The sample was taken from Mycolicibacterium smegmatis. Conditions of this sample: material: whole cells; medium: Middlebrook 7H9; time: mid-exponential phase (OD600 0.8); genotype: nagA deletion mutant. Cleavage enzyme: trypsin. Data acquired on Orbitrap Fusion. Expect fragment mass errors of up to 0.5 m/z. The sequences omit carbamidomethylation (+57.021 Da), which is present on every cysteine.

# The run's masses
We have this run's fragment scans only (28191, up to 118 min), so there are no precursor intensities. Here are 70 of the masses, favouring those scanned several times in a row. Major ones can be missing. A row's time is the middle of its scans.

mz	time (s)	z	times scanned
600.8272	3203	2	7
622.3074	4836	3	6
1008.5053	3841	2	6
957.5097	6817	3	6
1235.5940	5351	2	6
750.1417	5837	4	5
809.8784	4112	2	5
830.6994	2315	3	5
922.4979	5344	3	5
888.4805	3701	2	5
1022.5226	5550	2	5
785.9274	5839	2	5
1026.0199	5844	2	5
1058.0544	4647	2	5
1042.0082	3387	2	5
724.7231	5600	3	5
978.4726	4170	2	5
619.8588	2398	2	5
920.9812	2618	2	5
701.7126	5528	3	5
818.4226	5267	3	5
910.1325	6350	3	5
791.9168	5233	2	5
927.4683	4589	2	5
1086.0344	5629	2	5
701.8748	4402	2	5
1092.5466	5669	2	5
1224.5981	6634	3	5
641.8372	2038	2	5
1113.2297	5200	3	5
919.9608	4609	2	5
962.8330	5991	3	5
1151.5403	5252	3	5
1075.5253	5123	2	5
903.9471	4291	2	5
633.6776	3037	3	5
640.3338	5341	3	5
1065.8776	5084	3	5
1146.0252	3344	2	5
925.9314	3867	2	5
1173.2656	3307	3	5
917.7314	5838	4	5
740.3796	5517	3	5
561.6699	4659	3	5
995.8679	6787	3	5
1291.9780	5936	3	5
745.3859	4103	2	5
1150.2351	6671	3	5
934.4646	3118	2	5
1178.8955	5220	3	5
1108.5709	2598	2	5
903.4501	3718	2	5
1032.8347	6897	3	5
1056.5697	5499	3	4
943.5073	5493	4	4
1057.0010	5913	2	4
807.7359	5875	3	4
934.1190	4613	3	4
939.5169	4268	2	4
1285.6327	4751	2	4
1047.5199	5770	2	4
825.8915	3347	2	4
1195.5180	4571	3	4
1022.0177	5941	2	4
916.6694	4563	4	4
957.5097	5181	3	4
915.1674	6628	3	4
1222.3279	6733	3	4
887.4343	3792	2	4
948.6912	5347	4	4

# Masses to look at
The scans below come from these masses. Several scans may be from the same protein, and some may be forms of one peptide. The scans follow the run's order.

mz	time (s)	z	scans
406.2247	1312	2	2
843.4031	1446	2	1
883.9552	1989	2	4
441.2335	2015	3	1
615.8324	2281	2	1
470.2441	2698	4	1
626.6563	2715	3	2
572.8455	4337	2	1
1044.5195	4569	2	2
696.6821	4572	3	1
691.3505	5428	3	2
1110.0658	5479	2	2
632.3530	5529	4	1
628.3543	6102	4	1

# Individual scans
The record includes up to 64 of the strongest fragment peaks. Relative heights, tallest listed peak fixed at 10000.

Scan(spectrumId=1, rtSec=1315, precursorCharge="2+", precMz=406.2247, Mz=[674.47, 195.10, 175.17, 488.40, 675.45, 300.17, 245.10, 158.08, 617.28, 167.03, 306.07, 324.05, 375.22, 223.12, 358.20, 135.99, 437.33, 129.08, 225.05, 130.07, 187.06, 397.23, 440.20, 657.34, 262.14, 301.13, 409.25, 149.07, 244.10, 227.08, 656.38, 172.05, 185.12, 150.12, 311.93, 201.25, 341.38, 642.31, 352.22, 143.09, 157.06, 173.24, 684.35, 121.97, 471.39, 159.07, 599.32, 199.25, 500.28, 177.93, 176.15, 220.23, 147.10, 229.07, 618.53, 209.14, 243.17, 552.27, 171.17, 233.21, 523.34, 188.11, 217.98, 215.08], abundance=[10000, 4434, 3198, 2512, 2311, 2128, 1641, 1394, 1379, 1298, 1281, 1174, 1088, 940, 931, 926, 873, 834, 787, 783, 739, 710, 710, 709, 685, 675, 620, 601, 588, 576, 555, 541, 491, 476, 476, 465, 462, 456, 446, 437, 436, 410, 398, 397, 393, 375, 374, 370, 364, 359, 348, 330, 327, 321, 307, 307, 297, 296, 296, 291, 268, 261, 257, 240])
Fragment assignments: 158.08: y1-17, 167.03: a2, 175.17: y1, 195.10: b2, 245.10: y2-17 or y4^2, 262.14: y2, 306.07: b3-18, 324.05: b3, 358.20: y3-17, 375.22: y3, 437.33: b4, 488.40: y4, 599.32: y5-18, 617.28: y5, 656.38: y6-18, 657.34: y6-17, 674.47: y6, 675.45: y6 M+1
Assignment: HGELLSR
Conf.: 99%
From: tRNA-dihydrouridine synthase (MSMEG_5774, A0R4B5)

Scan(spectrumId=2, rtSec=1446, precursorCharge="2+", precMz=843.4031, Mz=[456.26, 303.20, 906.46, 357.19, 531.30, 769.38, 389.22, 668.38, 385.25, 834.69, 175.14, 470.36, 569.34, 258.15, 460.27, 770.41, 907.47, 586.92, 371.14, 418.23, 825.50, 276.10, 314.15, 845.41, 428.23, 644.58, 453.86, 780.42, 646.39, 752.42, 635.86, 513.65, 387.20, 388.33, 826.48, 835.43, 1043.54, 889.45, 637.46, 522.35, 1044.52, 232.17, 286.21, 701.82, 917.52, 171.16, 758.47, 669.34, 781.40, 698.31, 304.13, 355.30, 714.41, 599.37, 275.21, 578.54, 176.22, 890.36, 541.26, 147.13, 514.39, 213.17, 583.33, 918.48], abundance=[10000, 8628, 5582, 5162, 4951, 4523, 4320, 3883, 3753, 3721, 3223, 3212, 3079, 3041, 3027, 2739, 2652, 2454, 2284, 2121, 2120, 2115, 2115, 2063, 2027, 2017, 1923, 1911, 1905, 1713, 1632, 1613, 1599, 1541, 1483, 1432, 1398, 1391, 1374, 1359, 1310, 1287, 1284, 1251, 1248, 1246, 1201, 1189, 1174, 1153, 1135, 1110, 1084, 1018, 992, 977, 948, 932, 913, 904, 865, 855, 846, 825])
Fragment assignments: 171.16: b2, 175.14: y1, 232.17: y2, 286.21: y3-17, 303.20: y3, 385.25: y7^2, 418.23: y4, 453.86: y8^2, 522.35: y9^2, 531.30: y5, 586.92: y10^2, 668.38: y6, 669.34: y6 M+1, 701.82: y12^2, 752.42: y7-17 or a7, 758.47: y13^2, 769.38: y7, 770.41: y7 M+1, 780.42: b7, 781.40: b7 M+1, 834.69: precursor-18^2, 889.45: y8-17 or a8, 906.46: y8, 907.47: y8 M+1, 917.52: b8, 918.48: b8 M+1, 1043.54: y9
Assignment: IGIDDEHHTHLDAGR
Conf.: 99%
From: tRNA-dihydrouridine synthase (MSMEG_5774, A0R4B5)

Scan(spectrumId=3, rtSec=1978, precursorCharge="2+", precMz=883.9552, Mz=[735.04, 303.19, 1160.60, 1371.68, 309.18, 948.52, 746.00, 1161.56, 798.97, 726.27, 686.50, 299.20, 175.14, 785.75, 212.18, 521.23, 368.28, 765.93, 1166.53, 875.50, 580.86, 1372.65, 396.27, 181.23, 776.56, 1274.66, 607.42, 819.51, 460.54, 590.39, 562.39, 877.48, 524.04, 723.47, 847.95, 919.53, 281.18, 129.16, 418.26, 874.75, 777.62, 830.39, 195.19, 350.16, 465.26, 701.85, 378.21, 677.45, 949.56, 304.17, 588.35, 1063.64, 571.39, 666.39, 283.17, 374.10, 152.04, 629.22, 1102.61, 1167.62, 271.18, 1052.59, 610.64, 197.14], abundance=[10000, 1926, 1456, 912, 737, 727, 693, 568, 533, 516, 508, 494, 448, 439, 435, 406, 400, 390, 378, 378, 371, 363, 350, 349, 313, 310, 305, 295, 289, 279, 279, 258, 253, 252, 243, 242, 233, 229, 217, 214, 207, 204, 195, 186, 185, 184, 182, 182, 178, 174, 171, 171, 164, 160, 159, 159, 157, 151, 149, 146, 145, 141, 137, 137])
Fragment assignments: 175.14: y1, 281.18: b3-18, 299.20: b3, 303.19: y3, 368.28: a4, 396.27: b4, 418.26: y4, 580.86: y12^2, 588.35: y6, 590.39: b6-17, 607.42: b6, 735.04: y15^2, 776.56: y8, 819.51: b8, 877.48: y9, 948.52: y10, 949.56: y10 M+1, 1160.60: y12, 1274.66: y13, 1371.68: y14, 1372.65: y14 M+1
Assignment: KGLPPNPDATSTGLDGAR
Conf.: 99%
From: 4-hydroxy-tetrahydrodipicolinate reductase (dapB, A0QVR3)

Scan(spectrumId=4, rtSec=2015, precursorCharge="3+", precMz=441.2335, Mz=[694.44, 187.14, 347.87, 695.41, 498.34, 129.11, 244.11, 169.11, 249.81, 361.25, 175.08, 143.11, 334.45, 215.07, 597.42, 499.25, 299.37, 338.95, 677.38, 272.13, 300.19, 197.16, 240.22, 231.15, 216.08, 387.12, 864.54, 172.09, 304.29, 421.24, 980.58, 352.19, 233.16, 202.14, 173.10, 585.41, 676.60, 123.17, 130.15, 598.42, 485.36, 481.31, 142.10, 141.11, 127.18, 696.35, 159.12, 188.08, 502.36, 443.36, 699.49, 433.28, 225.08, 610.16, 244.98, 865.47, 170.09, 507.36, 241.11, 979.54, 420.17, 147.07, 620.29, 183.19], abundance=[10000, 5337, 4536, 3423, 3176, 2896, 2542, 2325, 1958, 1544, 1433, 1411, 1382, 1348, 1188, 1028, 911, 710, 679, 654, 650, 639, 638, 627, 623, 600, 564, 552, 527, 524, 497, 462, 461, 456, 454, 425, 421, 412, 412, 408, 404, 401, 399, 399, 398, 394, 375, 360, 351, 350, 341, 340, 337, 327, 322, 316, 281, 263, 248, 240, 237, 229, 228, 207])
Fragment assignments: 129.11: b2, 175.08: y1, 244.11: b3, 299.37: y5^2, 347.87: y6^2, 361.25: y3, 498.34: y4, 499.25: y4 M+1, 597.42: y5, 598.42: y5 M+1, 694.44: y6, 695.41: y6 M+1, 864.54: y8, 865.47: y8 M+1, 979.54: y9
Assignment: GADVDGIPVHSVR
Conf.: 99%
From: 4-hydroxy-tetrahydrodipicolinate reductase (dapB, A0QVR3)

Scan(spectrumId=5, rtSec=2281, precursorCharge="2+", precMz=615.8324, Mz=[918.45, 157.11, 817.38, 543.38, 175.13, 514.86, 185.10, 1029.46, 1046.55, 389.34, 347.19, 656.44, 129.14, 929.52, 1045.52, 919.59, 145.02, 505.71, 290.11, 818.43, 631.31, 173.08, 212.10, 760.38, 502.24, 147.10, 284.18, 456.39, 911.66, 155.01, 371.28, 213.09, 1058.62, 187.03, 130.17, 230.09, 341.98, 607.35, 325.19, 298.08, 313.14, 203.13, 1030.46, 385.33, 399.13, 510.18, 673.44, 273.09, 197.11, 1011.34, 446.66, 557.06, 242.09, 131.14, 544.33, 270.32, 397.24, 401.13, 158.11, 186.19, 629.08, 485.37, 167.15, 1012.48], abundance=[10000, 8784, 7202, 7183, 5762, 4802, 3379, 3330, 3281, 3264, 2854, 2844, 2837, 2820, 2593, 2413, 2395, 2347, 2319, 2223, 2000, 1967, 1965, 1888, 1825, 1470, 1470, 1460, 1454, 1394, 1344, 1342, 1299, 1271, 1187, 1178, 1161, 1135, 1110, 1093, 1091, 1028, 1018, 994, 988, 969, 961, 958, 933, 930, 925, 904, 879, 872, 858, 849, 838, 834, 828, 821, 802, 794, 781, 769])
Fragment assignments: 129.14: y1-18, 145.02: a2, 147.10: y1, 155.01: b2-18, 173.08: b2, 284.18: b3-18, 347.19: y3, 543.38: y5, 544.33: y5 M+1, 656.44: y6, 929.52: y9, 1058.62: y10
Assignment: ATEGTDIPVTVK
Conf.: 99%
From: tRNA-dihydrouridine synthase (MSMEG_5774, A0R4B5)

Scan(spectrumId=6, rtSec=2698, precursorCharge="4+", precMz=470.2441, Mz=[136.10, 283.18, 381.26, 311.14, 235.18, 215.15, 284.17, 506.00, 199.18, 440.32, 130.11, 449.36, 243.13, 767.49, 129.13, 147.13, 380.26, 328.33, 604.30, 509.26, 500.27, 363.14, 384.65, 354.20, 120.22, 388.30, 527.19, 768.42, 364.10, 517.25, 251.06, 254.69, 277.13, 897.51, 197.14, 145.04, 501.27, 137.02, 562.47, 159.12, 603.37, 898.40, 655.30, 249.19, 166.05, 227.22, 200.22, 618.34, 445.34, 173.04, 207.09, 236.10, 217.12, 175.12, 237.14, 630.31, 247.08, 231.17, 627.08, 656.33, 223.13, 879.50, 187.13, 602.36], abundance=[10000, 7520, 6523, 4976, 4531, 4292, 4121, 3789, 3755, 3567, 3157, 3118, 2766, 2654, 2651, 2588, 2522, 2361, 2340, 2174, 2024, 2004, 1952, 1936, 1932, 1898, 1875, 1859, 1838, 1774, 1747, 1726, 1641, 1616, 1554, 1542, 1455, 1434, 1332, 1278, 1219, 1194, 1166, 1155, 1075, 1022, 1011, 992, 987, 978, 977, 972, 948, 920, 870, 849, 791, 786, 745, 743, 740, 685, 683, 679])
Fragment assignments: 120.22: imm F, 129.13: y1-18, 130.11: y1-17, 136.10: imm Y, 147.13: y1, 283.18: a2, 284.17: y2, 311.14: b2, 328.33: y5^2, 381.26: y3, 440.32: b3 or y7-18^2, 449.36: y7^2, 500.27: y4-18 or b12^3, 506.00: y8^2, 509.26: b4-18, 527.19: b4, 562.47: y9^2, 603.37: b10-18^2, 627.08: y10^2, 655.30: y5, 768.42: y6, 879.50: y7-18, 897.51: y7, 898.40: y7 M+1
Assignment: YFESVEIIELHHPHK
Conf.: 99%
From: 4-hydroxy-tetrahydrodipicolinate reductase (dapB, A0QVR3)

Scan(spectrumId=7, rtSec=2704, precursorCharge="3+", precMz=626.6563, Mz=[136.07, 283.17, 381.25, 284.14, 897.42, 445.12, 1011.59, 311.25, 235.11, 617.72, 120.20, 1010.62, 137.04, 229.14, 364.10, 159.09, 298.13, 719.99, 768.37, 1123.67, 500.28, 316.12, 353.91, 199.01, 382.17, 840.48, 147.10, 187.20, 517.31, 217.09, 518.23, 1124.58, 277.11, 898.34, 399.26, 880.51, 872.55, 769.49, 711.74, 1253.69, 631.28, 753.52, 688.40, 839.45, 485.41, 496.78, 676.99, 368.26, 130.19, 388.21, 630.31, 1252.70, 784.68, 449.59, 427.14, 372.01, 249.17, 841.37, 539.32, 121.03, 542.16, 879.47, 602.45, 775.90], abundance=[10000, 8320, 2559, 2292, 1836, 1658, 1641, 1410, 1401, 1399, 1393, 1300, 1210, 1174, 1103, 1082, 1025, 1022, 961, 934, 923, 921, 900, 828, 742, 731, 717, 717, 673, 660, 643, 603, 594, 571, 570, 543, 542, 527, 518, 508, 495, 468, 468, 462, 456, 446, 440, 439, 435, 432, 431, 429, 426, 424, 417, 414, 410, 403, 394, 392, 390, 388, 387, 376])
The same neutral mass as scan 6, in a different charge state and at about the same time. Shared peaks include that scan's b2, y1, y3, y6, y7 and y7^2.
Fragment assignments: 120.20: imm F, 130.19: y1-17, 136.07: imm Y, 147.10: y1, 283.17: a2, 311.25: b2, 364.10: y3-17, 381.25: y3, 382.17: y3 M+1, 449.59: y7^2, 500.28: y4-18 or b12^3, 719.99: y12^2, 768.37: y6, 769.49: y6 M+1, 784.68: y13^2, 879.47: y7-18, 880.51: y7-17, 897.42: y7, 898.34: y7 M+1, 1010.62: y8, 1123.67: y9, 1124.58: y9 M+1, 1252.70: y10
Assignment: YFESVEIIELHHPHK
Conf.: 98%
From: 4-hydroxy-tetrahydrodipicolinate reductase (dapB, A0QVR3)

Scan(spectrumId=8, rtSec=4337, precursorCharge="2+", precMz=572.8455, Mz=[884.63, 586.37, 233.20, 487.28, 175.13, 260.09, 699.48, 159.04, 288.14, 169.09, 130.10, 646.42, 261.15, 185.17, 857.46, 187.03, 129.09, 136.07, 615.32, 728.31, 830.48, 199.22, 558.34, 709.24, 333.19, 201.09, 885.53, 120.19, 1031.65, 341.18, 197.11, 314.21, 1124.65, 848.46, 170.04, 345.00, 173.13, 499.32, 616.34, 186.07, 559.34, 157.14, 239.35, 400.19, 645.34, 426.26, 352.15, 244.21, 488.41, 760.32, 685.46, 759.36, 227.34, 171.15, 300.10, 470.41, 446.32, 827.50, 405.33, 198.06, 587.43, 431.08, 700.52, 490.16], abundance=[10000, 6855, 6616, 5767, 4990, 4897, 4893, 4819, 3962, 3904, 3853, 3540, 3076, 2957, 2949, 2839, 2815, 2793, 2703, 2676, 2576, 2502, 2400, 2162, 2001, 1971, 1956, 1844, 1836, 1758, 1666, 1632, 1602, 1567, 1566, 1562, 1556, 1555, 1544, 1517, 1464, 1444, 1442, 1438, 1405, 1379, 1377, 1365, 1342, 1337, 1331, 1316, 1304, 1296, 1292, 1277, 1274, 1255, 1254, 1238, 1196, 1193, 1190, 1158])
Fragment assignments: 120.19: imm F, 157.14: y1-18, 175.13: y1, 233.20: a2, 300.10: b3-18, 446.32: b4, 487.28: y5, 488.41: y5 M+1, 586.37: y6, 587.43: y6 M+1, 699.48: y7, 700.52: y7 M+1, 827.50: y8, 884.63: y9, 885.53: y9 M+1, 1031.65: y10
Assignment: LFGQIVAAAVR
Conf.: 99%
From: tRNA-dihydrouridine synthase (MSMEG_5774, A0R4B5)

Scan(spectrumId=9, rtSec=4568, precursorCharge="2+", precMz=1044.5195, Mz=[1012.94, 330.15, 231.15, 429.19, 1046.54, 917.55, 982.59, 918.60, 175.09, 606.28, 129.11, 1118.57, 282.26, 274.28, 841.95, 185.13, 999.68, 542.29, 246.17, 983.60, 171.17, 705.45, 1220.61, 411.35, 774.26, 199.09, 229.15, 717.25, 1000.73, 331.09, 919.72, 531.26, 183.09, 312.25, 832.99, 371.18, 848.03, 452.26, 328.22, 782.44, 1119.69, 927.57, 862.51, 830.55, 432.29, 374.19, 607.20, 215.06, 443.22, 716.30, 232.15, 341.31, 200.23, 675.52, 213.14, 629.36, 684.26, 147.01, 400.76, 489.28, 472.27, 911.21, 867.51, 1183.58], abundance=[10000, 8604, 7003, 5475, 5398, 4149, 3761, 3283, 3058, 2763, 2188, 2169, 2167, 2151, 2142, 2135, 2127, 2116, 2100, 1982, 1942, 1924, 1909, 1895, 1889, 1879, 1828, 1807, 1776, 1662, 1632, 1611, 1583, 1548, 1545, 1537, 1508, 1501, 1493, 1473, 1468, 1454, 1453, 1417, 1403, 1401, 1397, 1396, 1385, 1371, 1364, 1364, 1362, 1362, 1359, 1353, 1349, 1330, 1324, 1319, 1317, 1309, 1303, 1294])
Fragment assignments: 129.11: y1-18, 147.01: y1, 213.14: b2-18, 231.15: b2, 330.15: b3, 374.19: y3, 429.19: b4, 472.27: y4-17, 489.28: y4, 542.29: b5, 629.36: a6, 716.30: y12^2, 830.55: y14^2, 1046.54: y9, 1183.58: y10
Assignment: TEVVIDFTHPDVVM[Oxidation]DNLK
Conf.: 99%
From: 4-hydroxy-tetrahydrodipicolinate reductase (dapB, A0QVR3)

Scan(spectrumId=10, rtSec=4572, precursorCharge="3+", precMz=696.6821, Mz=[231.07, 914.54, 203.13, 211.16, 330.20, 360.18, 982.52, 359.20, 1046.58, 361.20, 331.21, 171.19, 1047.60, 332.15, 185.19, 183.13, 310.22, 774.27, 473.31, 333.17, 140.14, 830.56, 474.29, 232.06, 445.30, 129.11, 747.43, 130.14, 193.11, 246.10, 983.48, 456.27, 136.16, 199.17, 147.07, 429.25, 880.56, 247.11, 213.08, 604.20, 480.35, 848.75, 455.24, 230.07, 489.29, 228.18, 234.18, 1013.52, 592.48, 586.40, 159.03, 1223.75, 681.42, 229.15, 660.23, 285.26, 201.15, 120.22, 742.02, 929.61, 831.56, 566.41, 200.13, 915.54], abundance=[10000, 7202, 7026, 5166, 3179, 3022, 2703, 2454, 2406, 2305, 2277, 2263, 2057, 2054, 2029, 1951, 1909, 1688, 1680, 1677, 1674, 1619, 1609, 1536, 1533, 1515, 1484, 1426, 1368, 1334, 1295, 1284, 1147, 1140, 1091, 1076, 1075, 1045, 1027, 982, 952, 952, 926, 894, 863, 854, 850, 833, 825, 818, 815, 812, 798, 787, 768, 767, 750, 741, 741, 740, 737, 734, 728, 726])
The same neutral mass as scan 9, at another charge and at about the same time. Recurring here: scan 9's b2, b3, b4, y1, y4, y9 and y14^2.
Fragment assignments: 120.22: imm F, 129.11: y1-18, 147.07: y1, 203.13: a2, 213.08: b2-18, 231.07: b2, 330.20: b3, 429.25: b4, 489.29: y4, 592.48: y10^2, 774.27: y13^2, 830.56: y14^2, 914.54: b16^2, 929.61: y16^2, 1046.58: y9
Assignment: TEVVIDFTHPDVVM[Oxidation]DNLK
Conf.: 99%
From: 4-hydroxy-tetrahydrodipicolinate reductase (dapB, A0QVR3)

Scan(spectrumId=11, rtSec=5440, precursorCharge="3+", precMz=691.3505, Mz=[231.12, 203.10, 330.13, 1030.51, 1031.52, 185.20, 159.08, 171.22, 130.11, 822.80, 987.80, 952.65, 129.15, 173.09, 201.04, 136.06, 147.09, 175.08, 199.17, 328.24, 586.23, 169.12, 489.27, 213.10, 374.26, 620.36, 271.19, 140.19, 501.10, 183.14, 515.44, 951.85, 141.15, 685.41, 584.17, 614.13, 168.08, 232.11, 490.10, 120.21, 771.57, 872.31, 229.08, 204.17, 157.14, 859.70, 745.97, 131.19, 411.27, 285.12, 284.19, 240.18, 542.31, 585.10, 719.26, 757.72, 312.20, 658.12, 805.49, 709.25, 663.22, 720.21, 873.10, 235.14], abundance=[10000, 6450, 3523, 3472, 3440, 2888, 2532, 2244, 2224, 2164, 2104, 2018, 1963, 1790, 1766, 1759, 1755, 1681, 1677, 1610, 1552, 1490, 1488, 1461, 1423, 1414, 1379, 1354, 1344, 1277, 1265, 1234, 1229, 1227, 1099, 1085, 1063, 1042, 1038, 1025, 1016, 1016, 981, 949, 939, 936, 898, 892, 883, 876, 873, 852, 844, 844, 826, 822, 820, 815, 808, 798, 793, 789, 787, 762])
Compared with scan 9, the neutral mass is about 15.99 Da lighter. Recurring here: that scan's b2, b3, b5, y1, y3 and y4. Shifted by that mass: scan 9's y9 to 1030.51.
Fragment assignments: 120.21: imm F, 129.15: y1-18, 130.11: y1-17, 147.09: y1, 203.10: a2, 213.10: b2-18, 231.12: b2, 312.20: b3-18, 330.13: b3, 374.26: y3, 411.27: b4-18, 489.27: y4, 542.31: b5, 620.36: y5, 685.41: precursor-18^3, 719.26: y6, 1030.51: y9
Assignment: TEVVIDFTHPDVVMDNLK
Conf.: 99%
From: 4-hydroxy-tetrahydrodipicolinate reductase (dapB, A0QVR3)

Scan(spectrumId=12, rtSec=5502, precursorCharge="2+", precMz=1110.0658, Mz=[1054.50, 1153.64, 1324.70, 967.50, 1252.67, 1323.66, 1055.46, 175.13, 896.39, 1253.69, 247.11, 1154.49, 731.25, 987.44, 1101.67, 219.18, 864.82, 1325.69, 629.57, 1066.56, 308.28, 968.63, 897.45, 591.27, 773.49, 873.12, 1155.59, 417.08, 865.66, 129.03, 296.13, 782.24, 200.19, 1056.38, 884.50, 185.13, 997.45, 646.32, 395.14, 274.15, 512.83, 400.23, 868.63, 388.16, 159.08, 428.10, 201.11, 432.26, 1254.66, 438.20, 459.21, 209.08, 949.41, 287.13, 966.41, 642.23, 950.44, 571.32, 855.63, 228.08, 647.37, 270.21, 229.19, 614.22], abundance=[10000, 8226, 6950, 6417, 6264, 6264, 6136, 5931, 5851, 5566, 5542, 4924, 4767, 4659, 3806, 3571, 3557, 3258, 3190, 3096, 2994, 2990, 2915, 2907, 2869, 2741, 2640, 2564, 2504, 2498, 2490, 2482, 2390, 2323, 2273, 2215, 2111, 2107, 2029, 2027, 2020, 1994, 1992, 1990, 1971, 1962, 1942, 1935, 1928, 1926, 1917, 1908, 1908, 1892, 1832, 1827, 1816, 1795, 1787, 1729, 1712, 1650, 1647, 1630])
Fragment assignments: 159.08: imm W, 175.13: y1, 219.18: a2, 247.11: b2, 287.13: y2-17, 571.32: b5-18, 591.27: y4, 646.32: b6, 731.25: y13^2, 873.12: y16^2, 896.39: y7, 897.45: y7 M+1, 949.41: b9-18, 967.50: b9, 968.63: b9 M+1, 987.44: y18^2, 997.45: y8, 1054.50: y9, 1055.46: y9 M+1, 1066.56: b10, 1153.64: y10, 1154.49: y10 M+1, 1252.67: y11, 1253.69: y11 M+1, 1323.66: y12
Assignment: FVIDNGIHAVVGTTGFTWER
Conf.: 99%
From: 4-hydroxy-tetrahydrodipicolinate reductase (dapB, A0QVR3)

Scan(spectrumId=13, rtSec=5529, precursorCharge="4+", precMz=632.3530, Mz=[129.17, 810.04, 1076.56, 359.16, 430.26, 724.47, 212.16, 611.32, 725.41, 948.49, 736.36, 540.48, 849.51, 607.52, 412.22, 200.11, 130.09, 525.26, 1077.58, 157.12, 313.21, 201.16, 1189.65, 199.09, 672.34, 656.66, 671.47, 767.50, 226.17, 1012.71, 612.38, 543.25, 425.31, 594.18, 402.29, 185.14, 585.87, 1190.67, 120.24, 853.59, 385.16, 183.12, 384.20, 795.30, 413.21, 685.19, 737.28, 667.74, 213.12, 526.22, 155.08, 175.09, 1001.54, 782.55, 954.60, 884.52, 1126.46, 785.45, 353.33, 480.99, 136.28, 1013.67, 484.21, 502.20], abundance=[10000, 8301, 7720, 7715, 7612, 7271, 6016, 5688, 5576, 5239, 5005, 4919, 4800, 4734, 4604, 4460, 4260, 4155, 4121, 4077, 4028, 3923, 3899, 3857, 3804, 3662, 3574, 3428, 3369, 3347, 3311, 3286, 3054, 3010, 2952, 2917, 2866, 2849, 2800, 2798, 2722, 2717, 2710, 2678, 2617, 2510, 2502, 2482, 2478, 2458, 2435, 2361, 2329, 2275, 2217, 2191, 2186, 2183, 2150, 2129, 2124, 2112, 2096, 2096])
Fragment assignments: 129.17: y1-18, 183.12: b2-17 or y3^2, 200.11: b2, 425.31: b5 or y7^2, 484.21: y4-18 or a6, 502.20: y4, 540.48: y15^3, 611.32: b7, 672.34: y19^3, 724.47: b8, 736.36: y6, 737.28: y6 M+1, 810.04: y15^2, 849.51: y7, 948.49: y8, 1001.54: y9-18, 1076.56: y10, 1077.58: y10 M+1, 1189.65: y11
Assignment: AKPGASVLIAPNFAIGAVLSM[Oxidation]HFAK
Conf.: 99%
From: 4-hydroxy-tetrahydrodipicolinate reductase (dapB, A0QVR3)

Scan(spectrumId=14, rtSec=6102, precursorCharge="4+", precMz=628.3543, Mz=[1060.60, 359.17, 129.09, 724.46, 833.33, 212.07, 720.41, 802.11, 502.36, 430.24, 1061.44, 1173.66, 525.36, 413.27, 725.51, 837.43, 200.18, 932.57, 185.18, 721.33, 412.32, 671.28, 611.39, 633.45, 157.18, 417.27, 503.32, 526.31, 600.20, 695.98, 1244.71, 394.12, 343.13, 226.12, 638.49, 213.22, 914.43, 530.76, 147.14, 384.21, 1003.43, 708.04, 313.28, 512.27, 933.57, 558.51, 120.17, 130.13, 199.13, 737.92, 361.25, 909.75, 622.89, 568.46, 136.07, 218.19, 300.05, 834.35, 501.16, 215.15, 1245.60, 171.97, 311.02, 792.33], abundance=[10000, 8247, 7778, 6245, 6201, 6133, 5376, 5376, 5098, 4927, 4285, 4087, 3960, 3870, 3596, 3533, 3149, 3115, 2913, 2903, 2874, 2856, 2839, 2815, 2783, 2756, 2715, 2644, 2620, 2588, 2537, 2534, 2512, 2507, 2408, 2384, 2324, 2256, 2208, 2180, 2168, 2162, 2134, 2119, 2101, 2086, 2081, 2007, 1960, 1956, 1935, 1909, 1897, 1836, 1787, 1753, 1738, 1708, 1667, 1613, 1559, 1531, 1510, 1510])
Relative to scan 13, this peptide measures about 15.99 Da lighter. Shared peaks include scan 13's b2, b7, b8 and y4. Shifted by that mass: that scan's y6 to 720.41, y7 to 833.33, y8 to 932.57, y10 to 1060.60, y11 to 1173.66.
Fragment assignments: 120.17: imm F, 129.09: y1-18, 147.14: y1, 200.18: b2, 218.19: y2, 417.27: y7^2, 502.36: y4, 512.27: b6, 611.39: b7, 622.89: y12^2, 633.45: y5, 720.41: y6, 721.33: y6 M+1, 724.46: b8, 725.51: b8 M+1, 802.11: y15^2, 833.33: y7, 834.35: y7 M+1, 837.43: y16^2 or b9, 932.57: y8, 933.57: y8 M+1, 1003.43: y9, 1060.60: y10, 1061.44: y10 M+1, 1173.66: y11, 1244.71: y12, 1245.60: y12 M+1
Assignment: AKPGASVLIAPNFAIGAVLSMHFAK
Conf.: 99%
From: 4-hydroxy-tetrahydrodipicolinate reductase (dapB, A0QVR3)

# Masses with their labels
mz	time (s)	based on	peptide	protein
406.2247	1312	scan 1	HGELLSR	tRNA-dihydrouridine synthase (A0R4B5)
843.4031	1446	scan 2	IGIDDEHHTHLDAGR	tRNA-dihydrouridine synthase (A0R4B5)
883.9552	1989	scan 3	KGLPPNPDATSTGLDGAR	dapB
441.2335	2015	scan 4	GADVDGIPVHSVR	dapB
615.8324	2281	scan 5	ATEGTDIPVTVK	tRNA-dihydrouridine synthase (A0R4B5)
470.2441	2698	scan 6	YFESVEIIELHHPHK	dapB
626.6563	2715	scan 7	YFESVEIIELHHPHK	dapB
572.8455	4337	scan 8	LFGQIVAAAVR	tRNA-dihydrouridine synthase (A0R4B5)
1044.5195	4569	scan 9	TEVVIDFTHPDVVM[Oxidation]DNLK	dapB
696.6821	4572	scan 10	TEVVIDFTHPDVVM[Oxidation]DNLK	dapB
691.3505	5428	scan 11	TEVVIDFTHPDVVMDNLK	dapB
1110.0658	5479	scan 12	FVIDNGIHAVVGTTGFTWER	dapB
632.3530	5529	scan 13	AKPGASVLIAPNFAIGAVLSM[Oxidation]HFAK	dapB
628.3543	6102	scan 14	AKPGASVLIAPNFAIGAVLSMHFAK	dapB

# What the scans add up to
- Scans 1, 2, 5 and 8: 4 peptides of tRNA-dihydrouridine synthase (MSMEG_5774, A0R4B5). These scans cover residues 140-162, 165-179 and 286-292 of its 389 residues.
- Scans 3, 4, 6, 7, 9, 10, 11, 12, 13 and 14: 6 peptides of 4-hydroxy-tetrahydrodipicolinate reductase (dapB, A0QVR3). These scans cover residues 46-83, 93-117, 122-136 and 156-186 of its 245 residues.